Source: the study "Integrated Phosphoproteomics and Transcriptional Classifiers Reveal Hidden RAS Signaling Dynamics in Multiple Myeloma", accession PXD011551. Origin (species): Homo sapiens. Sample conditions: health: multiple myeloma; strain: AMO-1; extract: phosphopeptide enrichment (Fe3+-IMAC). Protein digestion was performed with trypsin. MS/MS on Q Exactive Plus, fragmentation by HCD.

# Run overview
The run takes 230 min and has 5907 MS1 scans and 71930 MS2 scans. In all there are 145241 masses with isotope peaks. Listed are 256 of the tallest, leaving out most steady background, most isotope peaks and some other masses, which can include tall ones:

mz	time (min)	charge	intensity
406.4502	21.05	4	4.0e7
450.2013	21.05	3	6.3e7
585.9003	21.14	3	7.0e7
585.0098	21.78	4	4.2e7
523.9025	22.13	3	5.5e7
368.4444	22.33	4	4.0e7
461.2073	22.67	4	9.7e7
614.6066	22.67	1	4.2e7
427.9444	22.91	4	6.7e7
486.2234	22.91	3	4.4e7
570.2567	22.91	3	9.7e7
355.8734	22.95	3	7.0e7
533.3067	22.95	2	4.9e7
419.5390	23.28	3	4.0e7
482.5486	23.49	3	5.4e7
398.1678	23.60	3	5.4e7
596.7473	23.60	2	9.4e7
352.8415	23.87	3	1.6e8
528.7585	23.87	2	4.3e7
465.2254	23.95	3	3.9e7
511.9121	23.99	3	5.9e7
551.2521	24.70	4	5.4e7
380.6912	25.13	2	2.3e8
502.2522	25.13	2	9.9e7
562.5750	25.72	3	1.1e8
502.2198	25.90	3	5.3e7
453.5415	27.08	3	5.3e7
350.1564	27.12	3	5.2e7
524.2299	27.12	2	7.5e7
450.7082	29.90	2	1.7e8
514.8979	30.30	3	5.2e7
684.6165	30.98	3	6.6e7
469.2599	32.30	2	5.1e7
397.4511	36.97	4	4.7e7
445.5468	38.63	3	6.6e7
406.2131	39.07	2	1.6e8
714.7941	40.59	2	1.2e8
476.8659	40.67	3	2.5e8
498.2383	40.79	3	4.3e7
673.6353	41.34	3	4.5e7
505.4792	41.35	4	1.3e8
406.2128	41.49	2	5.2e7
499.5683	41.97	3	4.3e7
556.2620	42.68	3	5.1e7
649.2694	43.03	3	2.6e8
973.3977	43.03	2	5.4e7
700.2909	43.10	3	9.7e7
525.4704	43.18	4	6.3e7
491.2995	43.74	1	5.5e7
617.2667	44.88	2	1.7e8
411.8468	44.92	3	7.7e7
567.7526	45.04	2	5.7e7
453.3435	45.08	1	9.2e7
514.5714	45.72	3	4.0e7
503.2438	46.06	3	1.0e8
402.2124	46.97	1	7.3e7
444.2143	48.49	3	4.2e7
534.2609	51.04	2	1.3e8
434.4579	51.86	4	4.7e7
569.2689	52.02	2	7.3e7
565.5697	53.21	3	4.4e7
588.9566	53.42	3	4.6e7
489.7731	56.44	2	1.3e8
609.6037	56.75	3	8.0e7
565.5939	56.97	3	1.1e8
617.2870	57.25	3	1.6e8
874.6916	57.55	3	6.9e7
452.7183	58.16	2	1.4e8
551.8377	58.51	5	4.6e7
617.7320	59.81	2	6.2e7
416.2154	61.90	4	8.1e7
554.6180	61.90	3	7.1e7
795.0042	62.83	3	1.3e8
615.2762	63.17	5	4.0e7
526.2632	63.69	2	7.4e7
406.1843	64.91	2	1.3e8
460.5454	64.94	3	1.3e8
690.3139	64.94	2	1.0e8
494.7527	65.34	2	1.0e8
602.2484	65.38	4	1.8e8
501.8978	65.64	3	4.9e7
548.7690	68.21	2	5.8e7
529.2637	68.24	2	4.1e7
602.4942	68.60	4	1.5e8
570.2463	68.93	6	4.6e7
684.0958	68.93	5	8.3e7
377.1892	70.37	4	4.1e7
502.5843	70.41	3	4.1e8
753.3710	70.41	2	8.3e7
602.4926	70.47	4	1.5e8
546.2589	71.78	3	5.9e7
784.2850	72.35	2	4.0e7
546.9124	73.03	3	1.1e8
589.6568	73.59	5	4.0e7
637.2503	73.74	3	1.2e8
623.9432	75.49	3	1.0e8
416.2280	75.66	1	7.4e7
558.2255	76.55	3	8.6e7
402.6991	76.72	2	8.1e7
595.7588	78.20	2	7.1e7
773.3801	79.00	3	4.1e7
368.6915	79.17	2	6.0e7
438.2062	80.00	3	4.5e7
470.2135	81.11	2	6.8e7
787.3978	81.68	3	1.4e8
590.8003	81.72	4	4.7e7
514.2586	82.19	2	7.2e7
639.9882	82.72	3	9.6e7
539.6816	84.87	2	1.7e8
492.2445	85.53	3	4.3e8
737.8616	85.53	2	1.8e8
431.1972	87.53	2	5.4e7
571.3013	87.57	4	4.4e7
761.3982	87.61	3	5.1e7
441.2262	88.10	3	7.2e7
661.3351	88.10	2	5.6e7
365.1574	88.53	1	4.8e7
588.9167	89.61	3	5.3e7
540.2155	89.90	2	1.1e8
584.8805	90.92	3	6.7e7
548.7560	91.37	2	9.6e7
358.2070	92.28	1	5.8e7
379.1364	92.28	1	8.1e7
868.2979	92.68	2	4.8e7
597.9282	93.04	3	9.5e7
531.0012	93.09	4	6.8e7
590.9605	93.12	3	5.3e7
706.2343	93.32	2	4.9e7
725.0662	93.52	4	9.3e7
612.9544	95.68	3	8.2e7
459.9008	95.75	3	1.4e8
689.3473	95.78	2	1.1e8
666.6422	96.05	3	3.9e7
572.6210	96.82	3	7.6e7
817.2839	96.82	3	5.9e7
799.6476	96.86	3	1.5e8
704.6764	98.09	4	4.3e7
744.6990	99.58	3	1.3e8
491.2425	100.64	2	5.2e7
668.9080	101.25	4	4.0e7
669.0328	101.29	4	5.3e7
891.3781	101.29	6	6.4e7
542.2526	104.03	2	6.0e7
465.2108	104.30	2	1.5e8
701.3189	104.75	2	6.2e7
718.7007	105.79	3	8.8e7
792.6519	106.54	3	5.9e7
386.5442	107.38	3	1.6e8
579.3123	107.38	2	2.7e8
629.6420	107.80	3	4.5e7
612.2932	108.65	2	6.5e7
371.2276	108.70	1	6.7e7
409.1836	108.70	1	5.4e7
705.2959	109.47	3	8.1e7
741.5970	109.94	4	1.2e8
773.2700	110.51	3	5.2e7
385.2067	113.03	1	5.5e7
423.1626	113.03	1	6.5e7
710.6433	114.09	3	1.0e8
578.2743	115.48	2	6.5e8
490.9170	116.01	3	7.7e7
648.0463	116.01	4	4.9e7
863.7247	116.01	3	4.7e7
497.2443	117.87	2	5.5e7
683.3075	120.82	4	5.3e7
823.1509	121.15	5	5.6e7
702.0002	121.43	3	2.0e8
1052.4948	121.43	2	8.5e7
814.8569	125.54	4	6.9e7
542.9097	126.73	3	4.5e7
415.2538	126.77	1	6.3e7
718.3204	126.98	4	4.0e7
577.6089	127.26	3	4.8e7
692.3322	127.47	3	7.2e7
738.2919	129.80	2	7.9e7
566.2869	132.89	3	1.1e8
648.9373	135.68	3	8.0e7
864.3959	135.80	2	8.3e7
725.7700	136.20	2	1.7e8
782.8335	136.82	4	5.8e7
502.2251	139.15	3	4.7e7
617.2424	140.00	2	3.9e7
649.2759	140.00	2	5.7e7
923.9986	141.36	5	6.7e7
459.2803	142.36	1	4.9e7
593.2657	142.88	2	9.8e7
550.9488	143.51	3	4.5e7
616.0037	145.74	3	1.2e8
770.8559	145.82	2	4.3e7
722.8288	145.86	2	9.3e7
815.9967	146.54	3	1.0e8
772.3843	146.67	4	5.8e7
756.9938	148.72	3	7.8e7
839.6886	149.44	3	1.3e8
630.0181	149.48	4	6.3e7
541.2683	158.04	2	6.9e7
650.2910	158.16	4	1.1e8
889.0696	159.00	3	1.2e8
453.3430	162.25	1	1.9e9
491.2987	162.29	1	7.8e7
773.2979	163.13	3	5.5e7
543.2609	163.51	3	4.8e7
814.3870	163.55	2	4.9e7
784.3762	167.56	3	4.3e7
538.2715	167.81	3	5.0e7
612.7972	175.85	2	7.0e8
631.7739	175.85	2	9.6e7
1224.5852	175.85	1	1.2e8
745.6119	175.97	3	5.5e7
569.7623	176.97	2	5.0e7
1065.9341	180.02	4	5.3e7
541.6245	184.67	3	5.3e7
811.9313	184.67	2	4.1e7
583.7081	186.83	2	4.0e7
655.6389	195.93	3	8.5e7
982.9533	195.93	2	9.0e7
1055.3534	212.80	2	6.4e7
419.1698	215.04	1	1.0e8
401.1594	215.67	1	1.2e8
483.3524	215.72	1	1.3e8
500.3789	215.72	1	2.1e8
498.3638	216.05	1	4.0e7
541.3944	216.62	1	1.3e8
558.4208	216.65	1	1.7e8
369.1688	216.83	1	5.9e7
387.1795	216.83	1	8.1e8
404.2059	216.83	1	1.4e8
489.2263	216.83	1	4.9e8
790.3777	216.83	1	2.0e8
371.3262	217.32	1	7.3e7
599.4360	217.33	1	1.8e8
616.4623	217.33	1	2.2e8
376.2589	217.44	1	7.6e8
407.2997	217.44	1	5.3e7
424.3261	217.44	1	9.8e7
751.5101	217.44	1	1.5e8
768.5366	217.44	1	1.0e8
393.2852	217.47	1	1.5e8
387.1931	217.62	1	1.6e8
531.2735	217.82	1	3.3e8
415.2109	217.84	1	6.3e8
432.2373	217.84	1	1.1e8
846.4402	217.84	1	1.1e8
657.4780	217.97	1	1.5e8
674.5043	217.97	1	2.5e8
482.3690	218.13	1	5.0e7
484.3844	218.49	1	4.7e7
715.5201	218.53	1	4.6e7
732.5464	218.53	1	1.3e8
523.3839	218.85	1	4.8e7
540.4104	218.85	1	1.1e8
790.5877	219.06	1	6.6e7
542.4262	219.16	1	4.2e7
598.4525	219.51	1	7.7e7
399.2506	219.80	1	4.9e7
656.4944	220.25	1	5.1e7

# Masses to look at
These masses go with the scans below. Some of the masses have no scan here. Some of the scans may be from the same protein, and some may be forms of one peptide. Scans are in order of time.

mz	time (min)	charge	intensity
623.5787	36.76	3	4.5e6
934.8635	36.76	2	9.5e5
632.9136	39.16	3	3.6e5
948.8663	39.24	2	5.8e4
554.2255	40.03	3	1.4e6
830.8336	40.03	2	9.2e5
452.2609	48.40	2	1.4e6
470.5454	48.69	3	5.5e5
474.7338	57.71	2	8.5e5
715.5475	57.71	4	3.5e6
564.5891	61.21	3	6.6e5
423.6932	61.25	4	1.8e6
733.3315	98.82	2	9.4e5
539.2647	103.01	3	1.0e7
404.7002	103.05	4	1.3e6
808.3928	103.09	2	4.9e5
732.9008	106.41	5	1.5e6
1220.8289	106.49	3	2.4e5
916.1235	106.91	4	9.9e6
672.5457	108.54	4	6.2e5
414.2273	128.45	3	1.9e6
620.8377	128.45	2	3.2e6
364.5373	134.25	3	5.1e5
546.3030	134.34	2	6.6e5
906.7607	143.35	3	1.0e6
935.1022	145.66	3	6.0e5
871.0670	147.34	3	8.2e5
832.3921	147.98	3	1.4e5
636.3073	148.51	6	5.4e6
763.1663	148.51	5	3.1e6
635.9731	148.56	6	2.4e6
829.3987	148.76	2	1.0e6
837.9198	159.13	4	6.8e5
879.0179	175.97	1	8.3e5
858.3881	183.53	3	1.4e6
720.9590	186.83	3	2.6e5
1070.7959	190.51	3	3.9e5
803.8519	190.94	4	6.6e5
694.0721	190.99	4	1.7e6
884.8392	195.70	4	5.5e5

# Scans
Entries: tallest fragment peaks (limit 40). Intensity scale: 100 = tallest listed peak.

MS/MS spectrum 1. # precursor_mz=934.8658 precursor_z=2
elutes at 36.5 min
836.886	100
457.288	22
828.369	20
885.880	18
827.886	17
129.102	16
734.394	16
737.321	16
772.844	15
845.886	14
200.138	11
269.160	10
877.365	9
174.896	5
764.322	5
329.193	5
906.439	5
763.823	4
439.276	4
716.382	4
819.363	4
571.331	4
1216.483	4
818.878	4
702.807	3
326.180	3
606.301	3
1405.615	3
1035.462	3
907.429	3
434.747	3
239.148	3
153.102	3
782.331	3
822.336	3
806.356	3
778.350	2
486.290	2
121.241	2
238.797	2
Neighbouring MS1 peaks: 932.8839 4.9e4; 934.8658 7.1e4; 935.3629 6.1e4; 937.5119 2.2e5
Ions assigned: 457.288 y4; 571.331 y5 +N; 734.394 y6 +Y; 906.439 y8 +GD; 200.138 b2 +KA; 129.102 y1-18; 439.276 y4-18; 702.807 y13-98^2; 269.160 b3-98; 326.180 b4-98; 885.880 p-98^2
First choice: KAS(+79.97)GS(+79.97)ENEGDYNPGRK
Match confidence: highly likely, 90%
Close rivals: none

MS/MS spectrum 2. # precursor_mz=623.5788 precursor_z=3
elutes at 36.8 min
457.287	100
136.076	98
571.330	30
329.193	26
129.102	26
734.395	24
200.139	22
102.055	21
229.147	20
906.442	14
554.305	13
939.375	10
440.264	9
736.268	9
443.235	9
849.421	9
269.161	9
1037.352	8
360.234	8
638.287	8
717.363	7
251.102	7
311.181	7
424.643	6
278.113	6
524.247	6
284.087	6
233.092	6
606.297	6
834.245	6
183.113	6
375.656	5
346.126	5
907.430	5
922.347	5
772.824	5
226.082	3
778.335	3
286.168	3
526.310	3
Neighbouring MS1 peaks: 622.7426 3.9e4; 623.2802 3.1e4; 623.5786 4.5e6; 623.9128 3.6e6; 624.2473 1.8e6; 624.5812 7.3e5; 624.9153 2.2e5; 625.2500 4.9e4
Same neutral mass as scan 1, in a different charge state and at about the same time. Shared peaks include that scan's b2, y4, y5, y6 and y8.
Ions assigned: 360.234 y3 +GRK; 457.287 y4 +P; 229.147 y4^2; 571.330 y5 +N; 286.168 y5^2; 734.395 y6 +Y; 849.421 y7 +D; 906.442 y8 +G; 200.139 b2 +KA; 834.245 b7; 129.102 y1-18; 440.264 y4-17; 554.305 y5-17; 717.363 y6-17; 183.113 b2-17; 269.161 b3-98; 736.268 b7-98; 1037.352 b10-98; 278.113 YN internal; 311.181 PGR internal; 102.055 immonium E; 136.076 immonium Y
First choice: KAS(+79.97)GS(+79.97)ENEGDYNPGRK
Match confidence: almost certain, 99%
Close rivals: none

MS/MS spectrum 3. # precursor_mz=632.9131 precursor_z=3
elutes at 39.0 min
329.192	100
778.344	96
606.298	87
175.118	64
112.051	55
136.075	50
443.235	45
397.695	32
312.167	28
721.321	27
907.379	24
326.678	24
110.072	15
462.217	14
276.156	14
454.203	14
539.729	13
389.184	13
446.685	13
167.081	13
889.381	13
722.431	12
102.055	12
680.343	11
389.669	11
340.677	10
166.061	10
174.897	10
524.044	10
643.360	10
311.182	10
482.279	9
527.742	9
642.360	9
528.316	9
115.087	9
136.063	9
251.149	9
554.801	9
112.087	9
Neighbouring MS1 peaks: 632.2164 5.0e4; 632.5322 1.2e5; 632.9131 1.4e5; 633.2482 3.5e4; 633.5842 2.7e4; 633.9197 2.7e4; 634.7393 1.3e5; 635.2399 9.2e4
Ions assigned: 175.118 y1 +R; 329.192 y3 +PG; 443.235 y4 +N; 606.298 y5 +Y; 721.321 y6 +D; 778.344 y7 +G; 907.379 y8 +E; 311.182 y3-18; 312.167 y3-17; 889.381 y8-18; 482.279 b5-98; 446.685 b8-98^2; 102.055 immonium E; 112.087 immonium R-17; 136.075 immonium Y
First choice: RKAS(+79.97)GS(+79.97)ENEGDYNPGR
Match confidence: almost certain, 99%
Close rivals: none

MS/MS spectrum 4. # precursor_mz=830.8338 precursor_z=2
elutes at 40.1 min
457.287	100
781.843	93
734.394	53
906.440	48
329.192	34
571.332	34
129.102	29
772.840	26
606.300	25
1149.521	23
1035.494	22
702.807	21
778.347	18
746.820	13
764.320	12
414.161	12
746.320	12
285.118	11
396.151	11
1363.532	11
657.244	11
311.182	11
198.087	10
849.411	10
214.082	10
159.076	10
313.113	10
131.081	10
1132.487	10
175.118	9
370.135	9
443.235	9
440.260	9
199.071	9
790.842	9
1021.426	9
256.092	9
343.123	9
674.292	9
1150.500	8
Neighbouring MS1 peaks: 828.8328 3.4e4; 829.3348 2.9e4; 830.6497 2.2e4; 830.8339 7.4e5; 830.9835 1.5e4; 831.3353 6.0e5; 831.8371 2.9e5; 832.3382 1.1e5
Compared with scan 2, this peptide measures about 208.06 Da lighter. Shared peaks include scan 2's y4, y5, y6, y7 and y8.
Ions assigned: 457.287 y4; 571.332 y5 +N; 734.394 y6 +Y; 849.411 y7 +D; 906.440 y8 +G; 1035.494 y9 +E; 1149.521 y10 +N; 159.076 b2 +AS; 129.102 y1-18; 440.260 y4-17; 1132.487 y10-17; 674.292 y12-98^2; 702.807 y13-98^2; 746.320 y14-98^2; 198.087 b3-18; 285.118 b4-98; 414.161 b5-98; 657.244 b7-98; 131.081 a2; 781.843 p-98^2; 311.182 PGR internal; 746.820 y14-98^2+i
First choice: ASGS(+79.97)ENEGDYNPGRK
Match confidence: almost certain, 99%
Close rivals: none

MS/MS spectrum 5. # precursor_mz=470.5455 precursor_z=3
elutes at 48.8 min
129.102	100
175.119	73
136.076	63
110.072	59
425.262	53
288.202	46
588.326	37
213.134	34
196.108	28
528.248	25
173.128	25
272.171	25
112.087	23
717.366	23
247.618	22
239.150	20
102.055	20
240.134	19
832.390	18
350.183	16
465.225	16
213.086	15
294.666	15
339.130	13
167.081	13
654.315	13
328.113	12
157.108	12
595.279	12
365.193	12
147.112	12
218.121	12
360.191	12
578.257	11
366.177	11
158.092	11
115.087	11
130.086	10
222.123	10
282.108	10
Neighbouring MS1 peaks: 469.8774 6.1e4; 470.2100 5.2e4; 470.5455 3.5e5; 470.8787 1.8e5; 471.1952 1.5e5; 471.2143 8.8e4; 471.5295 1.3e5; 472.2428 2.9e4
Ions assigned: 175.119 y1 +R; 288.202 y2 +L; 425.262 y3 +H; 213.134 y3^2; 588.326 y4 +Y; 294.666 y4^2; 717.366 y5 +E; 832.390 y6 +D; 465.225 y7^2 +P; 157.108 y1-18; 158.092 y1-17; 350.183 y5-18^2; 528.248 y9-98^2; 239.150 b2-18; 240.134 b2-17; 595.279 b6-98; 213.086 PD internal; 102.055 immonium E; 110.072 immonium H; 112.087 immonium R-17; 136.076 immonium Y
First choice: QKGS(+79.97)PDEYHLR
Match confidence: almost certain, 99%
Close rivals: none

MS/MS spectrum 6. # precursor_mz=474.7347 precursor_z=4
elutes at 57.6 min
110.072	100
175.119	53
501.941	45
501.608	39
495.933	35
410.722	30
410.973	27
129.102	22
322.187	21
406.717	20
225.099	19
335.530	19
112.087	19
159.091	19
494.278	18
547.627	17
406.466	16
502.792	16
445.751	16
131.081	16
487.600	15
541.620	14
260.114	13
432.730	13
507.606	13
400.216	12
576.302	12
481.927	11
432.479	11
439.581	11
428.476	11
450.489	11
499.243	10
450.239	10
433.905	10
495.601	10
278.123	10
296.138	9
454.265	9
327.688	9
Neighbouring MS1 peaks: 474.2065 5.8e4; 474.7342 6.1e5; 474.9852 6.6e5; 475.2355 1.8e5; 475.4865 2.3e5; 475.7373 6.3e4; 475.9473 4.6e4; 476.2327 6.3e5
Ions assigned: 175.119 y1 +R; 327.688 y5^2; 454.265 y7^2 +PR; 502.792 y8^2 +P; 335.530 y8^3; 296.138 b3 +ASH; 445.751 y7-17^2; 494.278 y8-17^2; 278.123 b3-18; 131.081 a2; 450.239 p-98^4; 110.072 immonium H; 112.087 immonium R-17; 159.091 immonium W; 450.489 p-98^4+i
First choice: ASHWSRS(+79.97)PPRPPRER
Match confidence: more likely than not, 65%
Close rivals: ASHWS(+79.97)RSPPRPPRER - less likely, 20%

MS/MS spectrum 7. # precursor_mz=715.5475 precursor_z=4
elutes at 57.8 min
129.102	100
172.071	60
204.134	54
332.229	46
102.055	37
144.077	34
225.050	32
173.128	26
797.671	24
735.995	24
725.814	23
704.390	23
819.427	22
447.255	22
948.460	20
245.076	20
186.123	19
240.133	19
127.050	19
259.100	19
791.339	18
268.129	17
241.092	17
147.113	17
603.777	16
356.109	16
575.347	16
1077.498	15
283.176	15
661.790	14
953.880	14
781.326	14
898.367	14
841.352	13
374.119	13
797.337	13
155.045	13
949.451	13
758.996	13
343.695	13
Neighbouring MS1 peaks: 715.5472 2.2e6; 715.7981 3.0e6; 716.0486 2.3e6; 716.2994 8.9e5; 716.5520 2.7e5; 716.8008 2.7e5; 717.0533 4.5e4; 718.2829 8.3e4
Ions assigned: -
First choice: unknown

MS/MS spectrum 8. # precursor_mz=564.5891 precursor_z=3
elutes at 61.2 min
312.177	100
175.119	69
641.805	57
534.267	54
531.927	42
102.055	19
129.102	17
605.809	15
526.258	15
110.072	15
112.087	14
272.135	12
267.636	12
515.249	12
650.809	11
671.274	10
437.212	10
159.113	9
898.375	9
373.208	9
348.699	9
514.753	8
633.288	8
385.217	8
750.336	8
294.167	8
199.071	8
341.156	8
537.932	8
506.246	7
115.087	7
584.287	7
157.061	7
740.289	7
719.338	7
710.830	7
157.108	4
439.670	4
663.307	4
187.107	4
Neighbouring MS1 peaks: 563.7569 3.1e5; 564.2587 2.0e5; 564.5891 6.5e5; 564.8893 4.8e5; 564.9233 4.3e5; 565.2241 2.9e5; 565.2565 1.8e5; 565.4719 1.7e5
Ions assigned: 175.119 y1 +R; 312.177 y2 +H; 348.699 y5^2 +LRD; 272.135 b2 +RD; 157.108 y1-18; 294.167 y2-18; 719.338 y12-98^2; 341.156 b3-98; 584.287 b10-98^2; 641.805 b11-98^2; 531.927 p-98^3; 385.217 LRD internal; 102.055 immonium E; 110.072 immonium H; 112.087 immonium R-17
First choice: RDS(+79.97)LEEGELRDHR
Match confidence: almost certain, 99%
Close rivals: none

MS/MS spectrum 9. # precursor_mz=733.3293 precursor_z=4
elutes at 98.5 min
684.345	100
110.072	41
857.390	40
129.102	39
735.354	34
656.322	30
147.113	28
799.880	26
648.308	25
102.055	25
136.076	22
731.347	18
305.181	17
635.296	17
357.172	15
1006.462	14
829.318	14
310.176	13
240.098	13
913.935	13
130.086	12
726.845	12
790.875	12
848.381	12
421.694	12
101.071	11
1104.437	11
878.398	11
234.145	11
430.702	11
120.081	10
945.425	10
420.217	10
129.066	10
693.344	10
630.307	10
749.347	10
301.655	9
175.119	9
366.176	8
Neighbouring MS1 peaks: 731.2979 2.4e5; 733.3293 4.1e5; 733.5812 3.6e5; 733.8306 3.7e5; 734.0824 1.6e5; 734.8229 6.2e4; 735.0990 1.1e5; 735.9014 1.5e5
Ions assigned: 147.113 y1 +K; 234.145 y2 +S; 305.181 y3 +A; 656.322 y12^2; 735.354 y14^2 +GT; 799.880 y15^2 +E; 857.390 y16^2 +D; 913.935 y17^2 +L; 1104.437 b9; 129.102 y1-18; 130.086 y1-17; 726.845 y14-17^2; 790.875 y15-18^2; 848.381 y16-18^2; 648.308 b6-98; 829.318 b7-18; 878.398 b8-98; 1006.462 b9-98; 101.071 immonium Q; 102.055 immonium E; 110.072 immonium H; 120.081 immonium F
First choice: SRTSS(+79.97)FTEQLDEGTPNRENASTHASK
Match confidence: less likely, 30%
Close rivals: SRTS(+79.97)SFTEQLDEGTPNRENASTHASK - less likely, 25%; S(+79.97)RTSSFTEQLDEGTPNRENASTHASK - less likely, 20%; SRT(+79.97)SSFTEQLDEGTPNRENASTHASK - less likely, 10%

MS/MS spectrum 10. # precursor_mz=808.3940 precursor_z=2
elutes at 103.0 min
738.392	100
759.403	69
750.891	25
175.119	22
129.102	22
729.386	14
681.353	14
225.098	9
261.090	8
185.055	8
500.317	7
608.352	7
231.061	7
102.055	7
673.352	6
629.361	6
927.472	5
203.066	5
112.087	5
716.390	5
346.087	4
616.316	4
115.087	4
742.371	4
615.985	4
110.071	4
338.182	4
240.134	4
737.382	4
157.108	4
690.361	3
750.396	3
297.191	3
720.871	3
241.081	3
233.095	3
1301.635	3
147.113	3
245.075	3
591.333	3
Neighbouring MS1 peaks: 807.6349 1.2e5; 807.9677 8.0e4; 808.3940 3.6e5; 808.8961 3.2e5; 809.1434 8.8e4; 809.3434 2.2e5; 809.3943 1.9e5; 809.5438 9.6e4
Ions assigned: 175.119 y1 +R; 591.333 y4 +PYR; 261.090 b2 +ME; 157.108 y1-18; 629.361 y10-98^2; 927.472 b8-98; 233.095 a2; 759.403 p-98^2; 102.055 immonium E; 112.087 immonium R-17
First choice: MEITIRNS(+79.97)PYRR
Match confidence: more likely than not, 80%
Close rivals: MEIT(+79.97)IRNSPYRR - less likely, 10%

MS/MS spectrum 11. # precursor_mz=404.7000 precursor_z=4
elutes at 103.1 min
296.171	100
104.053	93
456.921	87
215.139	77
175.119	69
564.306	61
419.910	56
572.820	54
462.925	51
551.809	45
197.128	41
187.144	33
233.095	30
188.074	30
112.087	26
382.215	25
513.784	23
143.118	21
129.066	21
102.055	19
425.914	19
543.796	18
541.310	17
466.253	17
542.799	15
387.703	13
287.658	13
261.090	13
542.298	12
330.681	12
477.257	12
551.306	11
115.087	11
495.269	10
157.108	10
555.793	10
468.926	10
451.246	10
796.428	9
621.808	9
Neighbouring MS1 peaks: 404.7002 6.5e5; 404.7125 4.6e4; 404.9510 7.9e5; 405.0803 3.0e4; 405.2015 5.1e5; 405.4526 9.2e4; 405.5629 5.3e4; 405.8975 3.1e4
Ions assigned: 175.119 y1 +R; 296.171 y4^2 +PYR; 621.808 y9^2; 261.090 b2 +ME; 157.108 y1-18; 477.257 y3-17; 287.658 y4-17^2; 330.681 y5-98^2; 387.703 y6-98^2; 572.820 y9-98^2; 233.095 a2; 102.055 immonium E; 104.053 immonium M; 112.087 immonium R-17
First choice: MEITIRNS(+79.97)PYRR
Match confidence: almost certain, 98%
Close rivals: none

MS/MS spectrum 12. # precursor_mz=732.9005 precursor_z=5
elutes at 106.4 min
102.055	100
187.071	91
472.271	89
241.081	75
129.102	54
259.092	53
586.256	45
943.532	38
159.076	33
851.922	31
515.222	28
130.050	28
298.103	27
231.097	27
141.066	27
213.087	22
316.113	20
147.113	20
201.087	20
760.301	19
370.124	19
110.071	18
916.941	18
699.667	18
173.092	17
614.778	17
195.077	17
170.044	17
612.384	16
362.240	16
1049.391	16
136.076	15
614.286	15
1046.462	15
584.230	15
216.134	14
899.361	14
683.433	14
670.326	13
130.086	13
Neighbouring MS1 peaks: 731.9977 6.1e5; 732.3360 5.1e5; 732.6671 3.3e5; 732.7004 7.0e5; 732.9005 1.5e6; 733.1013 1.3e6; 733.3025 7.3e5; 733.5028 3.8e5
Ions assigned: 147.113 y1 +K; 362.240 y3 +SK; 612.384 y5 +HL; 943.532 y8 +PYA; 472.271 y8^2; 851.922 y16^2; 201.087 b2 +AE; 129.102 y1-18; 130.086 y1-17; 584.230 b6-98; 173.092 a2; 298.103 EEG-18 internal; 316.113 EEG internal; 102.055 immonium E; 110.071 immonium H; 136.076 immonium Y
First choice: AEQGS(+79.97)EEEGEGEEEEEEGGESKADDPYAHLSKK at M+1
Match confidence: highly likely, 85%
Close rivals: none

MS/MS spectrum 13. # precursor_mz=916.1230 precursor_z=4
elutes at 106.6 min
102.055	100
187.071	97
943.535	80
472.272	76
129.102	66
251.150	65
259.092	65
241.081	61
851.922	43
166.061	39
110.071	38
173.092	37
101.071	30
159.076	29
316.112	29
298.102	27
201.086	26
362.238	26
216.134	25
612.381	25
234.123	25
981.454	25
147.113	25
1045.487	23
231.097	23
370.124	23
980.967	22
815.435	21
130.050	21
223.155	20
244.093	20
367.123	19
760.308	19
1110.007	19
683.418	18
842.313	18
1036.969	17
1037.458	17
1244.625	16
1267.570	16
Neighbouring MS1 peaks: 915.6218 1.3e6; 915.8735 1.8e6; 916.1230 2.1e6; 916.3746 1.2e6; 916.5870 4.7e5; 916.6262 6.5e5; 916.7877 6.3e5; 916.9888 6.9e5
Ions assigned: 147.113 y1 +K; 362.238 y3 +SK; 612.381 y5 +HL; 683.418 y6 +A; 943.535 y8 +PY; 472.272 y8^2; 1244.625 y11 +ADD; 851.922 y16^2; 980.967 y18^2 +EE; 1045.487 y19^2 +E; 1110.007 y20^2 +E; 1267.570 y23^2 +GEE; 201.086 b2 +AE; 129.102 y1-18; 1036.969 y19-17^2; 842.313 b8-98; 173.092 a2; 244.093 GEG internal; 298.102 EEG-18 internal; 316.112 EEG internal; 101.071 immonium Q; 102.055 immonium E; 110.071 immonium H
First choice: AEQGS(+79.97)EEEGEGEEEEEEGGESKADDPYAHLSKK at M+2
Match confidence: highly likely, 90%
Close rivals: none

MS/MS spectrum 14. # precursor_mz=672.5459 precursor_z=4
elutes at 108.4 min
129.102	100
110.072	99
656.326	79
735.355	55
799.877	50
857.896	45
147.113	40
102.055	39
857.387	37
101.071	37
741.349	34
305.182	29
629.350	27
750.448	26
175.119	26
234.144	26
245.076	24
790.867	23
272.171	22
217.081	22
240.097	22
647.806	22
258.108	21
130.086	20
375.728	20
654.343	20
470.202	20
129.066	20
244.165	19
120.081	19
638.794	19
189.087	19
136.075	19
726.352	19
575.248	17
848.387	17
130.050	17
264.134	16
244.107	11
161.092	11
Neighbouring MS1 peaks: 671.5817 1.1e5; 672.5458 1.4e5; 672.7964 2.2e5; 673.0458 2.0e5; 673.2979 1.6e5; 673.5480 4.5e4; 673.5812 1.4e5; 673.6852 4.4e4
Ions assigned: 147.113 y1 +K; 234.144 y2 +S; 305.182 y3 +A; 656.326 y12^2; 735.355 y14^2 +GT; 799.877 y15^2 +E; 857.387 y16^2 +D; 189.087 b2 +TS; 129.102 y1-18; 130.086 y1-17; 647.806 y12-17^2; 726.352 y14-18^2; 790.867 y15-18^2; 848.387 y16-18^2; 258.108 b3-98; 161.092 a2; 217.081 DE-28 internal; 245.076 DE internal; 101.071 immonium Q; 102.055 immonium E; 110.072 immonium H; 120.081 immonium F; 857.896 y16^2+i
First choice: TSS(+79.97)FTEQLDEGTPNRENASTHASK
Match confidence: about even, 60%
Close rivals: TSSFT(+79.97)EQLDEGTPNRENASTHASK - less likely, 15%; TSSFTEQLDEGT(+79.97)PNRENASTHASK - less likely, 10%

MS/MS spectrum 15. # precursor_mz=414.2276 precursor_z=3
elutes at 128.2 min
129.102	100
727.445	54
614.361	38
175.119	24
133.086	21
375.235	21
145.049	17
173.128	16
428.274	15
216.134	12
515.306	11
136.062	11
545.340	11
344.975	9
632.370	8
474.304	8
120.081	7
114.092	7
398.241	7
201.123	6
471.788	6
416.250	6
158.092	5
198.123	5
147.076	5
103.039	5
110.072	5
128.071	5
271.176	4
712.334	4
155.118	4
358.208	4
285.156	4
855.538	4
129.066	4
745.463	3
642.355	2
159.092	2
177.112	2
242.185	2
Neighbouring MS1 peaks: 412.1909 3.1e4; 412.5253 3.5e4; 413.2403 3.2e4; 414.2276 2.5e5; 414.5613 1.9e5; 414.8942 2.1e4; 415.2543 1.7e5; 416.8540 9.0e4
Ions assigned: 175.119 y1 +R; 375.235 y3 +SL; 474.304 y4 +V; 545.340 y5 +A; 712.334 y6 +S(+79.97); 201.123 b2 +LS; 416.250 b4 +SK; 158.092 y1-17; 271.176 y2-17; 358.208 y3-17; 614.361 y6-98; 727.445 y7-98; 855.538 y8-98; 428.274 y8-98^2; 471.788 y9-98^2; 515.306 y10-98^2; 398.241 b4-18; 173.128 a2; 198.123 SK-18 internal; 216.134 SK internal; 242.185 KL internal
First choice: LSSKLS(+79.97)AVSLR
Match confidence: almost certain, 99%
Close rivals: none

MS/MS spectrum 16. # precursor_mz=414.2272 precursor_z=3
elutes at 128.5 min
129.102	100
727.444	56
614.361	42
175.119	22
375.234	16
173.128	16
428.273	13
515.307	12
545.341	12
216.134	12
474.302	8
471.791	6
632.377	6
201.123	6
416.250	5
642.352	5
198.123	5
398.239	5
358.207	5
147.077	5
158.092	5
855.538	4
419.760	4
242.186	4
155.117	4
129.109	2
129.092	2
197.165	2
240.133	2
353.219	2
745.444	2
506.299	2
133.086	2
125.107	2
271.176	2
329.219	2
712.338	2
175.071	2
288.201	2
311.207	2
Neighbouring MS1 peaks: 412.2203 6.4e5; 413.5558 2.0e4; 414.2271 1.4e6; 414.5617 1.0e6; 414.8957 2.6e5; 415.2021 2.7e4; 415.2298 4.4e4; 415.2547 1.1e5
Same precursor as scan 15 and at about the same time. Recurring here: that scan's b2, b4, y1, y3, y4, y5 and y6.
Ions assigned: 175.119 y1 +R; 288.201 y2 +L; 375.234 y3 +S; 474.302 y4 +V; 545.341 y5 +A; 712.338 y6 +S(+79.97); 201.123 b2 +LS; 416.250 b4 +SK; 158.092 y1-17; 271.176 y2-17; 358.207 y3-17; 614.361 y6-98; 727.444 y7-98; 855.538 y8-98; 428.273 y8-98^2; 471.791 y9-98^2; 515.307 y10-98^2; 398.239 b4-18; 173.128 a2; 147.077 SS-28 internal; 175.071 SS internal; 198.123 SK-18 internal; 216.134 SK internal; 242.186 KL internal; 311.207 SKL-18 internal; 329.219 SKL internal
First choice: LSSKLS(+79.97)AVSLR
Match confidence: almost certain, 99%
Close rivals: none

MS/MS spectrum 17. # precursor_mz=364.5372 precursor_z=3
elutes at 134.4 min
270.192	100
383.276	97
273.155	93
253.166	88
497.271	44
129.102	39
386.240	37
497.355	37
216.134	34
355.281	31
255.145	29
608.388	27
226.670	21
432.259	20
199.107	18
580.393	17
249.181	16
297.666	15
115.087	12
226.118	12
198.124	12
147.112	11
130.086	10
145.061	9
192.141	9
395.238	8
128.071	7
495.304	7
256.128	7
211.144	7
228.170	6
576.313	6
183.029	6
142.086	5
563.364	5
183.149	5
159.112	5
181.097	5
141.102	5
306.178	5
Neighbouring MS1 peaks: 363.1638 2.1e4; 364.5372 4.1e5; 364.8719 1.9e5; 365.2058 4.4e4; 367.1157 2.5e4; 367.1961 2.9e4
Ions assigned: 147.112 y1 +K; 270.192 b2 +LR; 383.276 b3 +L; 192.141 b3^2; 608.388 b5 +PQ; 129.102 y1-18; 130.086 y1-17; 216.134 y2-98; 273.155 y3-98; 386.240 y4-98; 306.178 y6-98^2; 253.166 b2-17; 355.281 a3; 580.393 a5; 183.149 LP-28 internal; 198.124 PQ-28 internal; 211.144 LP internal; 226.118 PQ internal; 495.304 RLPQ internal
First choice: LRLPQIGS(+79.97)K
Match confidence: almost certain, 99%
Close rivals: none

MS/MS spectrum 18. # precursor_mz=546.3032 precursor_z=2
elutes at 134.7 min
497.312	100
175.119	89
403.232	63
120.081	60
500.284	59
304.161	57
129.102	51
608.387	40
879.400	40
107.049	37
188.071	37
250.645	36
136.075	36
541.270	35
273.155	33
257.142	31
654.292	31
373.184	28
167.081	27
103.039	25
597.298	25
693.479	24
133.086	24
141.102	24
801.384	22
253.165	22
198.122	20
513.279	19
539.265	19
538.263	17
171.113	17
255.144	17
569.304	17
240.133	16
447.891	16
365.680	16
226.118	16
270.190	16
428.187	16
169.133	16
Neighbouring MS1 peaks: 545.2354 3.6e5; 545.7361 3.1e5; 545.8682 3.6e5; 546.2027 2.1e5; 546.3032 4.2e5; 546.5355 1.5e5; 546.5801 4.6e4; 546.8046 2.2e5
Ions assigned: 270.190 b2 +LR; 608.387 b5 +LPQ; 129.102 y1-18; 273.155 y3-98; 253.165 b2-17; 497.312 p-98^2
First choice: LRLPQIGS(+79.97)K
Match confidence: highly likely, 90%
Close rivals: none

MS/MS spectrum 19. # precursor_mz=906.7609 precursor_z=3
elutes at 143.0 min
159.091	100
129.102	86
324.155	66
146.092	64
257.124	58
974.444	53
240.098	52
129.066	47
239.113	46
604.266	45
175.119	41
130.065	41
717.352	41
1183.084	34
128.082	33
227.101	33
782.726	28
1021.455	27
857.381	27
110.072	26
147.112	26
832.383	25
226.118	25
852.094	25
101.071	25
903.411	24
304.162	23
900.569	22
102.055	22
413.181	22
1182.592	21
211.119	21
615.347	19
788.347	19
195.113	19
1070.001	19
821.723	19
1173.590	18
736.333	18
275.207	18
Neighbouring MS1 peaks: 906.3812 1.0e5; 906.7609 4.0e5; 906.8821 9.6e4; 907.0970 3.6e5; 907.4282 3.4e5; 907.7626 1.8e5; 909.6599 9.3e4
Ions assigned: 147.112 y1 +K; 275.207 y2 +K; 1070.001 y19^2; 257.124 b2 +QQ; 129.102 y1-18; 1182.592 y22-98^2; 239.113 b2-18; 240.098 b2-17; 101.071 a1; 324.155 PPE internal; 413.181 PEW internal; 736.333 PPEPEW internal; 102.055 immonium E; 159.091 immonium W; 1183.084 y22-98^2+i
First choice: QQPPEPEWIGDGESTS(+79.97)PSDKVVKK
Match confidence: less likely, 30%
Close rivals: QQPPEPEWIGDGESTSPS(+79.97)DKVVKK - less likely, 15%; QQPPEPEWIGDGES(+79.97)TSPSDKVVKK - less likely, 10%; QQPPEPEWIGDGEST(+79.97)SPSDKVVKK - less likely, 5%

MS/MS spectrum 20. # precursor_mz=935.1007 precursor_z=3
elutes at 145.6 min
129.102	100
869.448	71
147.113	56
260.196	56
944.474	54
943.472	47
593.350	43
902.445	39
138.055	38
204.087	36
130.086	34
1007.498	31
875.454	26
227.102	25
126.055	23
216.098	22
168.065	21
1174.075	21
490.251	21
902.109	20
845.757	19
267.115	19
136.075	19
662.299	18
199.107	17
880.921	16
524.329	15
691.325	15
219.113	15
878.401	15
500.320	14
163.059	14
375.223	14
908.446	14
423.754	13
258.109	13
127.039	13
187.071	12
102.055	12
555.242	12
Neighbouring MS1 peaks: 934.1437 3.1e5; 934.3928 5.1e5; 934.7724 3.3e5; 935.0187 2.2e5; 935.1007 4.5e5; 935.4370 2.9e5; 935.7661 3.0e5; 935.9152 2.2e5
Ions assigned: 147.113 y1 +K; 260.196 y2 +L; 375.223 y3 +D; 490.251 y4 +D; 662.299 y6 +GD; 880.921 y17^2; 1007.498 y19^2 +PR; 129.102 y1-18; 130.086 y1-17; 524.329 b5-98; 691.325 b6-98; 944.474 b8-98; 902.109 p-98^3; 102.055 immonium E; 136.075 immonium Y; 902.445 p-98^3+i
First choice: VKRGT(+79.97)S(+79.97)PRPPEGGLGYSQLGDDDLK at M+1
Match confidence: highly likely, 85%
Close rivals: none

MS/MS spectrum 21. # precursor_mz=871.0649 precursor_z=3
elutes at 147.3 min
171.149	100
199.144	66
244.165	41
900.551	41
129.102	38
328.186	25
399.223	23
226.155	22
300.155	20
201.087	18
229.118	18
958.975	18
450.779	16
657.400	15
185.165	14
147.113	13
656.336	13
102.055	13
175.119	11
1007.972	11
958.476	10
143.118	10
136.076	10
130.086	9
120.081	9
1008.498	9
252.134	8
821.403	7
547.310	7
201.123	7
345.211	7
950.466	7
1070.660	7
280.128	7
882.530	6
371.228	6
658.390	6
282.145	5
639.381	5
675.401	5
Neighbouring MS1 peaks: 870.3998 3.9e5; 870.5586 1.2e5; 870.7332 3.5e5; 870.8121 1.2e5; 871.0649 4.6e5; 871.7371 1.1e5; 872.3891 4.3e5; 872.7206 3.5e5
Ions assigned: 147.113 y1 +K; 244.165 y2 +P; 345.211 y3 +T; 547.310 y5 +TT; 675.401 y6 +K; 900.551 y8 +PK; 450.779 y8^2; 1070.660 y10 +GI; 199.144 b2 +VV; 328.186 b3 +E; 399.223 b4 +A; 129.102 y1-18; 130.086 y1-17; 226.155 y2-18; 171.149 a2; 371.228 a4; 201.087 EA internal; 201.123 VE-28 internal; 229.118 VE internal; 282.145 VEA-18 internal; 300.155 VEA internal; 102.055 immonium E; 120.081 immonium F
First choice: VVEAVNSDS(+79.97)DS(+79.97)EFGIPKKTTTPK at M+2
Match confidence: less likely, 35%
Close rivals: VVEAVNS(+79.97)DSDS(+79.97)EFGIPKKTTTPK at M+2 - less likely, 30%; VVEAVNS(+79.97)DS(+79.97)DSEFGIPKKTTTPK at M+2 - less likely, 25%

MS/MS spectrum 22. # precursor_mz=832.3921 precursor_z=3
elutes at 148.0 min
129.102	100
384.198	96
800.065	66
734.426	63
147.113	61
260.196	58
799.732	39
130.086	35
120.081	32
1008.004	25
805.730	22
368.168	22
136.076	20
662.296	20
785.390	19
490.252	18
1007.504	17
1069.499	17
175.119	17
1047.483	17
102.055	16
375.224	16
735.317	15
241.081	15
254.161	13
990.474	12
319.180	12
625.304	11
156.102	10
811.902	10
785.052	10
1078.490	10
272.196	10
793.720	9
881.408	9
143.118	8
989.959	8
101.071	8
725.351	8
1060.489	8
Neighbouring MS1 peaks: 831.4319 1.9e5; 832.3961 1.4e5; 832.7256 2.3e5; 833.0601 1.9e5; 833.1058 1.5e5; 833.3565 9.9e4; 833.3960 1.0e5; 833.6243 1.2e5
Ions assigned: 147.113 y1 +K; 260.196 y2 +L; 375.224 y3 +D; 490.252 y4 +D; 662.296 y6 +GD; 990.474 y9 +SQL; 1007.504 y19^2; 368.168 b6^2; 129.102 y1-18; 130.086 y1-17; 384.198 b4-98; 319.180 b6-98^2; 811.902 b16-98^2; 1069.499 b21-98^2; 799.732 p-98^3; 254.161 PR internal; 101.071 immonium Q; 102.055 immonium E; 136.076 immonium Y; 800.065 p-98^3+i; 1008.004 y19^2+i
First choice: RGTS(+79.97)PRPPEGGLGYSQLGDDDLK
Match confidence: highly likely, 85%
Close rivals: none

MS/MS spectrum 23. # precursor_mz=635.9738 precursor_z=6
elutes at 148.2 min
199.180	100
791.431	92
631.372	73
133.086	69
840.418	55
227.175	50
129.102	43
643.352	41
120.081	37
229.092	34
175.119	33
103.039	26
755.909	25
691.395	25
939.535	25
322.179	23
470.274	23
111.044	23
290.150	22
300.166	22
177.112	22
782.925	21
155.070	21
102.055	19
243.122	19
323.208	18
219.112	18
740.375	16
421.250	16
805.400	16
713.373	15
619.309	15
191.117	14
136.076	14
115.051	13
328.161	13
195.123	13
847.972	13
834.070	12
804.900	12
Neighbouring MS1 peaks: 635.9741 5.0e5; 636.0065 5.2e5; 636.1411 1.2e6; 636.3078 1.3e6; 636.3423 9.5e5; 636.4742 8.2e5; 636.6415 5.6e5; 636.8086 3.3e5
Ions assigned: 175.119 y1 +R; 643.352 y5; 322.179 y5^2; 939.535 y8 +PAK; 470.274 y8^2; 631.372 y11^2 +PPK; 421.250 y11^3; 115.051 b2 +GG; 229.092 b3 +N; 328.161 b4 +V; 691.395 y12-17^2; 300.166 a4; 290.150 FAA internal; 323.208 PPK internal; 102.055 immonium E; 120.081 immonium F
First choice: GGNVFAALIQDQS(+79.97)EEEEEEEKHPPKPAKPEKNR
Match confidence: about even, 60%
Close rivals: none

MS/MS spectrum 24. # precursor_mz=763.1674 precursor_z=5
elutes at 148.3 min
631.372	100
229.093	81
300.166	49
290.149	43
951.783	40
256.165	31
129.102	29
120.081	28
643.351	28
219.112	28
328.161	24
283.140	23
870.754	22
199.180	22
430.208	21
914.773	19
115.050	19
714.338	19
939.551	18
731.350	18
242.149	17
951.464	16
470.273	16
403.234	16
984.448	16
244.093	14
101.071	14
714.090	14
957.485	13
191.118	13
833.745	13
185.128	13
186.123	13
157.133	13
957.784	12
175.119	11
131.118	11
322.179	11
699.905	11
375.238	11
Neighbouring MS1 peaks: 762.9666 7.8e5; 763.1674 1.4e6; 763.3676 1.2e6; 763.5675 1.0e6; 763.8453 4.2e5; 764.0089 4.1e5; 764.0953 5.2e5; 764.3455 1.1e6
Ions assigned: 175.119 y1 +R; 643.351 y5; 322.179 y5^2; 470.273 y8^2 +PAK; 631.372 y11^2 +PPK; 699.905 y12^2 +H; 115.050 b2 +GG; 229.093 b3 +N; 328.161 b4 +V; 300.166 a4; 256.165 AAL internal; 290.149 FAA internal; 403.234 FAAL internal; 101.071 immonium Q; 120.081 immonium F
First choice: GGNVFAALIQDQS(+79.97)EEEEEEEKHPPKPAKPEKNR at M+1
Match confidence: highly likely, 90%
Close rivals: none

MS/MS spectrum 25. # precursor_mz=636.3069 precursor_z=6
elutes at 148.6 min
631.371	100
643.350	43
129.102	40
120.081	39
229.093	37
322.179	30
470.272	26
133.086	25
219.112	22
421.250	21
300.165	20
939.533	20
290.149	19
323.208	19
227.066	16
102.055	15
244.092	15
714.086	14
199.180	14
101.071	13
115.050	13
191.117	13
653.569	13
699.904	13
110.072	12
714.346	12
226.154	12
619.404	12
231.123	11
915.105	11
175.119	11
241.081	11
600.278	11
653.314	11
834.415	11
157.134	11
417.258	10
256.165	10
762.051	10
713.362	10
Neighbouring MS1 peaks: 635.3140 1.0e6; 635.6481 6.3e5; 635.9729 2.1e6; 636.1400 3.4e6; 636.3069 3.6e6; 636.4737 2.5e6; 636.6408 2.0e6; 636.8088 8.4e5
Ions assigned: 175.119 y1 +R; 417.258 y3 +KN; 643.350 y5 +PE; 322.179 y5^2; 939.533 y8 +PAK; 470.272 y8^2; 631.371 y11^2 +PPK; 421.250 y11^3; 699.904 y12^2 +H; 115.050 b2 +GG; 229.093 b3 +N; 600.278 b7-17; 713.362 b8-17; 191.117 FA-28 internal; 219.112 FA internal; 226.154 PK internal; 244.092 QD internal; 256.165 AAL internal; 290.149 FAA internal; 323.208 PPK internal; 101.071 immonium Q; 102.055 immonium E; 110.072 immonium H; 120.081 immonium F
First choice: GGNVFAALIQDQS(+79.97)EEEEEEEKHPPKPAKPEKNR at M+2
Match confidence: highly likely, 85%
Close rivals: none

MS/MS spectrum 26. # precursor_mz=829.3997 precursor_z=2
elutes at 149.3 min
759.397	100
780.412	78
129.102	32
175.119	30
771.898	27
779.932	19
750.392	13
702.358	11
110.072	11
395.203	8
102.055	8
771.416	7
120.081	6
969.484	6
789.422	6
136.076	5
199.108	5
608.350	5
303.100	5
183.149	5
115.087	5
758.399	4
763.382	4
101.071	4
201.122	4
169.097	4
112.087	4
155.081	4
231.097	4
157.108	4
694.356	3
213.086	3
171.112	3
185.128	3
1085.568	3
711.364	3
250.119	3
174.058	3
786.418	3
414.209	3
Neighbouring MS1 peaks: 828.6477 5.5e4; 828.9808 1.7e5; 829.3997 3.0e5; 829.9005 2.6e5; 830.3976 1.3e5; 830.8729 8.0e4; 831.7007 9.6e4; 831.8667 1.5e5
Ions assigned: 175.119 y1 +R; 174.058 b1 +(+42.01)-M; 303.100 b2 +E; 786.418 b6; 157.108 y1-18; 969.484 b8-98; 780.412 p-98^2; 102.055 immonium E; 112.087 immonium R-17; 136.076 immonium Y
First choice: (+42.01)-MEITIRNS(+79.97)PYRR
Match confidence: highly likely, 90%
Close rivals: none

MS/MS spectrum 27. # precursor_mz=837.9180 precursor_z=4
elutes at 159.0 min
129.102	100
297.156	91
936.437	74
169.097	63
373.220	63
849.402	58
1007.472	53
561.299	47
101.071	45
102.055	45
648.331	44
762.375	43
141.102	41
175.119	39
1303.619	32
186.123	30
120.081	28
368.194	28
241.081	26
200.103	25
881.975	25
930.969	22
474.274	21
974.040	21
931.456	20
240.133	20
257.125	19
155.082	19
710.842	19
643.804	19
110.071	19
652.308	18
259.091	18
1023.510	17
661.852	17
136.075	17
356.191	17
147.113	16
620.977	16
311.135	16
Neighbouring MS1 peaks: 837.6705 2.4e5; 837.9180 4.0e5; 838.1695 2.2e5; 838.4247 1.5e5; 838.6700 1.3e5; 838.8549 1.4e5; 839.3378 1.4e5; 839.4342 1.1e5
Ions assigned: 175.119 y1 +R; 373.220 y3 +PT; 561.299 y5 +ST; 648.331 y6 +S; 762.375 y7 +N; 849.402 y8 +S; 936.437 y9 +S; 1007.472 y10 +A; 1303.619 y13 +PAQ; 652.308 y13^2; 710.842 b11^2; 930.969 b15^2; 620.977 b15^3; 356.191 y3-17; 643.804 y13-17^2; 661.852 b11-98^2; 881.975 b15-98^2; 974.040 b17-98^2; 141.102 AP-28 internal; 169.097 AP internal; 200.103 QA internal; 240.133 APA internal; 241.081 EE-18 internal; 257.125 QQ internal; 259.091 EE internal; 297.156 PAQ internal; 368.194 APAQ internal; 101.071 immonium Q; 102.055 immonium E
First choice: LKQKIS(+79.97)EEQQQLQQALAPAQASSNSSTPTR at M+1
Match confidence: highly likely, 85%
Close rivals: none

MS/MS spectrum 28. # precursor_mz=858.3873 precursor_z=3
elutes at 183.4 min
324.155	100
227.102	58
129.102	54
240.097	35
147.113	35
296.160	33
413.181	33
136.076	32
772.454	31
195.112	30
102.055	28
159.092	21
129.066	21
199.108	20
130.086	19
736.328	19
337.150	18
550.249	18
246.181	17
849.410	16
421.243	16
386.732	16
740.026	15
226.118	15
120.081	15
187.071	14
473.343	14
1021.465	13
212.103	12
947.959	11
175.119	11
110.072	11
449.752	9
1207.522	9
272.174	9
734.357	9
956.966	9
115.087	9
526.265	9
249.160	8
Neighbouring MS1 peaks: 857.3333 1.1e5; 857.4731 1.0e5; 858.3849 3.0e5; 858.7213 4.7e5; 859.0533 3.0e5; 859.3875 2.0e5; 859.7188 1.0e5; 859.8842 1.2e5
Ions assigned: 147.113 y1 +K; 246.181 y2 +V; 473.343 y4 +KV; 772.454 y7 +PSD; 386.732 y7^2; 240.097 b2 +(-17.03)-QQ; 337.150 b3 +P; 129.102 y1-18; 130.086 y1-17; 421.243 y8-98^2; 956.966 y18-98^2; 212.103 a2; 324.155 PPE internal; 413.181 PEW internal; 526.265 PEWI internal; 550.249 PPEPE internal; 736.328 PPEPEW internal; 102.055 immonium E; 159.092 immonium W
First choice: (-17.03)-QQPPEPEWIGDGESTS(+79.97)PSDKVVK
Match confidence: more likely than not, 80%
Close rivals: none

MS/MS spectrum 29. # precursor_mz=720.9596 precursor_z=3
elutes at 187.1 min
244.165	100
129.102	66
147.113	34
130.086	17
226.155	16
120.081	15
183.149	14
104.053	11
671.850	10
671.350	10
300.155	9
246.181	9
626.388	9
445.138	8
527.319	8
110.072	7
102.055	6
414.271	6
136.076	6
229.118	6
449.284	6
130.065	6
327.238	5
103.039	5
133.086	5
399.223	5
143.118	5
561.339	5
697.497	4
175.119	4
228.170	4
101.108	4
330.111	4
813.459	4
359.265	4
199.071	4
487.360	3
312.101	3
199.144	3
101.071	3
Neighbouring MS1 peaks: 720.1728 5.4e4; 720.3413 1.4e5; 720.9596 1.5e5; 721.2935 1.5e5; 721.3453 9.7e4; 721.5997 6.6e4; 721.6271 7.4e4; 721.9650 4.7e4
Ions assigned: 147.113 y1 +K; 244.165 y2 +P; 414.271 y4 +GI; 561.339 y5 +F; 228.170 b2 +KV; 327.238 b3 +V; 527.319 b5 +EA; 626.388 b6 +V; 129.102 y1-18; 130.086 y1-17; 226.155 y2-18; 101.108 a1; 199.144 VV internal; 229.118 VE internal; 300.155 VEA internal; 399.223 VVEA internal; 102.055 immonium E; 120.081 immonium F
First choice: KVVEAVNS(+79.97)DS(+79.97)DS(+79.97)EFGIPK
Match confidence: highly likely, 85%
Close rivals: none

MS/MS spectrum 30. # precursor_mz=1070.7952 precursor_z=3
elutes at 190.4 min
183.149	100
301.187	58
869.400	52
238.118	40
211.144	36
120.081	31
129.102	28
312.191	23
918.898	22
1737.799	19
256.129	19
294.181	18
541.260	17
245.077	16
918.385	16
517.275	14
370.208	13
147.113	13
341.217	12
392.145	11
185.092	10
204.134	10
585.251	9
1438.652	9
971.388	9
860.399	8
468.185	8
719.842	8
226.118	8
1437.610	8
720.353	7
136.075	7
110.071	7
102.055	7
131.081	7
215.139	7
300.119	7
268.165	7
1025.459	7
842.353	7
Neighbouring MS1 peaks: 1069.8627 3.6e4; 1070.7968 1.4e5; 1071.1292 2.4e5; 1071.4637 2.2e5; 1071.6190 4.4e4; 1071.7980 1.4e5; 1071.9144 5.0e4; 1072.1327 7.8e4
Ions assigned: 147.113 y1 +K; 204.134 y2 +G; 301.187 y3 +P; 468.185 y4 +S(+79.97); 918.385 y16^2; 256.129 b3 +ASP; 129.102 y1-18; 370.208 y4-98; 517.275 y5-98; 1025.459 y9-98; 719.842 y13-98^2; 1737.799 y16-98; 869.400 y16-98^2; 238.118 b3-18; 131.081 a2; 183.149 PI-28 internal; 185.092 SP internal; 211.144 PI internal; 215.139 IT internal; 245.077 ED internal; 294.181 PIT-18 internal; 300.119 PSD internal; 312.191 PIT internal; 392.145 DEF internal; 541.260 PITND internal; 585.251 PSDGLD internal; 102.055 immonium E; 120.081 immonium F; 136.075 immonium Y
First choice: ASPITNDGEDEFVPSDGLDKDEYTFS(+79.97)PGK
Match confidence: highly likely, 90%
Close rivals: none

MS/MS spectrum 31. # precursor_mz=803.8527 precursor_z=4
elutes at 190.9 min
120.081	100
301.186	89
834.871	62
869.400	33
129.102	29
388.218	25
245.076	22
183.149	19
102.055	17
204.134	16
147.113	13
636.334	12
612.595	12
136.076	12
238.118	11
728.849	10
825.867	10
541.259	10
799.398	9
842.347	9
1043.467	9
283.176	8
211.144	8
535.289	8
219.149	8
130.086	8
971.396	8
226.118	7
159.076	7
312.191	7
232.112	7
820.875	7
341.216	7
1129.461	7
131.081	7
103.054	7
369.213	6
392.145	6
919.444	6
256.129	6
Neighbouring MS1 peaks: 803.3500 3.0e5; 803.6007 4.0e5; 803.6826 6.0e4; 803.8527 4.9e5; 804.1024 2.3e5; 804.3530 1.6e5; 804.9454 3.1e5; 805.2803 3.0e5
Ions assigned: 147.113 y1 +K; 204.134 y2 +G; 301.186 y3 +P; 388.218 y4 +S; 535.289 y5 +F; 636.334 y6 +T; 799.398 y7 +Y; 1043.467 y9 +DE; 728.849 y13^2; 612.595 y16^3 +PS(+79.97)D; 159.076 b2 +AS; 256.129 b3 +P; 369.213 b4 +I; 1129.461 b11; 129.102 y1-18; 130.086 y1-17; 283.176 y3-18; 820.875 y15-98^2; 869.400 y16-98^2; 238.118 b3-18; 131.081 a2; 341.216 a4; 183.149 PI-28 internal; 211.144 PI internal; 245.076 ED internal; 312.191 PIT internal; 392.145 DEF internal; 541.259 PITND internal; 102.055 immonium E; 120.081 immonium F; 136.076 immonium Y
First choice: ASPITNDGEDEFVPS(+79.97)DGLDKDEYTFSPGK at M+2
Match confidence: almost certain, 98%
Close rivals: none

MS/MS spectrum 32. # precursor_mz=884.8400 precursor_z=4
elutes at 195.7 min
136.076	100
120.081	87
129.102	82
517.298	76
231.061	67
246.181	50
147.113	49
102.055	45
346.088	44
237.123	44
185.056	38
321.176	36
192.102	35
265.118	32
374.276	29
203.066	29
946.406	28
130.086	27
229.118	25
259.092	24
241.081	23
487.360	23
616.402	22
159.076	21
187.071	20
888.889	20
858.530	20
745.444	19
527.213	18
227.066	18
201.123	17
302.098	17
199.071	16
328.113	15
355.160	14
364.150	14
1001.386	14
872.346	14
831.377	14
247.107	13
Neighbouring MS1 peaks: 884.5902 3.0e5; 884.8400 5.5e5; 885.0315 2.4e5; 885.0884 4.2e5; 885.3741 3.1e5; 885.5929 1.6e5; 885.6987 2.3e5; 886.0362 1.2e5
Ions assigned: 147.113 y1 +K; 246.181 y2 +V; 374.276 y3 +K; 487.360 y4 +L; 616.402 y5 +E; 745.444 y6 +E; 858.530 y7 +L; 831.377 y14^2; 888.889 y15^2 +D; 946.406 y16^2 +D; 265.118 b2 +YT; 527.213 b4 +FD; 129.102 y1-18; 130.086 y1-17; 247.107 b2-18; 872.346 b7-98; 1001.386 b8-98; 237.123 a2; 159.076 DA-28 internal; 187.071 DA internal; 201.123 DL-28 internal; 203.066 DD-28 internal; 229.118 DL internal; 231.061 DD internal; 241.081 EE-18 internal; 259.092 EE internal; 302.098 DDA internal; 346.088 DDD internal; 364.150 TFD internal; 102.055 immonium E; 120.081 immonium F; 136.076 immonium Y
First choice: YTFDFS(+79.97)EEEDDDADDDDDDNNDLEELKVK at M+1
Match confidence: almost certain, 98%
Close rivals: none

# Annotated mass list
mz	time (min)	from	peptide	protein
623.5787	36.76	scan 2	KAS(+79.97)GS(+79.97)ENEGDYNPGRK	TOP2B
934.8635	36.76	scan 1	KAS(+79.97)GS(+79.97)ENEGDYNPGRK	TOP2B
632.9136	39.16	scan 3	RKAS(+79.97)GS(+79.97)ENEGDYNPGR	TOP2B
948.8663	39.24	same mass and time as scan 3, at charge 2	RKAS(+79.97)GS(+79.97)ENEGDYNPGR	TOP2B
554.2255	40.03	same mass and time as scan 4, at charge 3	ASGS(+79.97)ENEGDYNPGRK	TOP2B
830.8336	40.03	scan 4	ASGS(+79.97)ENEGDYNPGRK	TOP2B
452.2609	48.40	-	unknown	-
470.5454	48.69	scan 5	QKGS(+79.97)PDEYHLR	RNF168
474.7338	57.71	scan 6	ASHWSRS(+79.97)PPRPPRER (site uncertain)	CDK11B (or a close relative)
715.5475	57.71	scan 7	unknown	-
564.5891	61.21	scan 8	RDS(+79.97)LEEGELRDHR	CDK11B
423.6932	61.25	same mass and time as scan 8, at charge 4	RDS(+79.97)LEEGELRDHR	CDK11B
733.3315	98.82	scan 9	SRTSS(+79.97)FTEQLDEGTPNRENASTHASK (site uncertain)	a variant or close relative of GOLGA4
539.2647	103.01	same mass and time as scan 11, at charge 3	MEITIRNS(+79.97)PYRR	CDK11B (or a close relative)
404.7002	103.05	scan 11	MEITIRNS(+79.97)PYRR	CDK11B (or a close relative)
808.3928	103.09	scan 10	MEITIRNS(+79.97)PYRR (site uncertain)	CDK11B (or a close relative)
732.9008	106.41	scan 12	AEQGS(+79.97)EEEGEGEEEEEEGGESKADDPYAHLSKK at M+1	ABCF1
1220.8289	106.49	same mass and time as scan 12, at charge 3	AEQGS(+79.97)EEEGEGEEEEEEGGESKADDPYAHLSKK at M+1	ABCF1
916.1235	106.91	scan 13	AEQGS(+79.97)EEEGEGEEEEEEGGESKADDPYAHLSKK at M+2	ABCF1
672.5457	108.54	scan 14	TSS(+79.97)FTEQLDEGTPNRENASTHASK (site uncertain)	a variant or close relative of GOLGA4
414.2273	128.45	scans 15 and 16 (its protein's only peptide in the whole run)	LSSKLS(+79.97)AVSLR	SNX17 (rests on one peptide)
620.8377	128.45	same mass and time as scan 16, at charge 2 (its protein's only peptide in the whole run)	LSSKLS(+79.97)AVSLR	SNX17 (rests on one peptide)
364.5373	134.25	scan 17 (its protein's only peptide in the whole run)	LRLPQIGS(+79.97)K	USP6 (or a close relative) (rests on one peptide)
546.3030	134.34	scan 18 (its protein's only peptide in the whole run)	LRLPQIGS(+79.97)K	USP6 (or a close relative) (rests on one peptide)
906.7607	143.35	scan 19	QQPPEPEWIGDGESTS(+79.97)PSDKVVKK (only a guess)	ABCF1, if the peptide is right
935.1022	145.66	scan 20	VKRGT(+79.97)S(+79.97)PRPPEGGLGYSQLGDDDLK at M+1	CDK11B (or a close relative)
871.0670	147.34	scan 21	VVEAVNSDS(+79.97)DS(+79.97)EFGIPKKTTTPK at M+2 (site uncertain)	TOP2B
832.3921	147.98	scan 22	RGTS(+79.97)PRPPEGGLGYSQLGDDDLK	CDK11B (or a close relative)
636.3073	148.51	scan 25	GGNVFAALIQDQS(+79.97)EEEEEEEKHPPKPAKPEKNR at M+2	ABCF1
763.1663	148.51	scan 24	GGNVFAALIQDQS(+79.97)EEEEEEEKHPPKPAKPEKNR at M+1	ABCF1
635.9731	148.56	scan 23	GGNVFAALIQDQS(+79.97)EEEEEEEKHPPKPAKPEKNR (uncertain)	ABCF1, if the peptide is right
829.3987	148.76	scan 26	(+42.01)-MEITIRNS(+79.97)PYRR	CDK11B (or a close relative)
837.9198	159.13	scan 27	LKQKIS(+79.97)EEQQQLQQALAPAQASSNSSTPTR at M+1	GOLGA4
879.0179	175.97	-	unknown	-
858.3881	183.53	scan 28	(-17.03)-QQPPEPEWIGDGESTS(+79.97)PSDKVVK (uncertain)	ABCF1, if the peptide is right
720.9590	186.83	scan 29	KVVEAVNS(+79.97)DS(+79.97)DS(+79.97)EFGIPK	TOP2B
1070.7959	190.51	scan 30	ASPITNDGEDEFVPSDGLDKDEYTFS(+79.97)PGK	TOP2B
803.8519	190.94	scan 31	ASPITNDGEDEFVPS(+79.97)DGLDKDEYTFSPGK at M+2	TOP2B
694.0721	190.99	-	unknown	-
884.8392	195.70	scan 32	YTFDFS(+79.97)EEEDDDADDDDDDNNDLEELKVK at M+1	TOP2B

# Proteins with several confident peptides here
- Scans 1, 2, 3, 4, 21, 29, 30, 31 and 32: 7 peptides of DNA topoisomerase 2-beta (TOP2B, Q02880). These scans cover residues 1370-1427, 1515-1538 and 1547-1563 of its 1626 residues.
- Scans 6, 8, 10, 11, 20, 22 and 26: 5 peptides of Cyclin-dependent kinase 11B (CDK11B, P21127). These scans cover residues 45-69, 228-242 and 747-771 of its 795 residues. 4 of the peptides could also come from a close relative.
- Scans 9, 14 and 27: 3 peptides of Golgin subfamily A member 4 (GOLGA4, Q13439) or of its close relatives.
- Scans 12, 13, 24 and 25: 2 peptides of ATP-binding cassette sub-family F member 1 (ABCF1, Q8NE71). These scans cover residues 128-160 and 224-256 of its 845 residues. Scans 19, 23 and 28 may belong here too.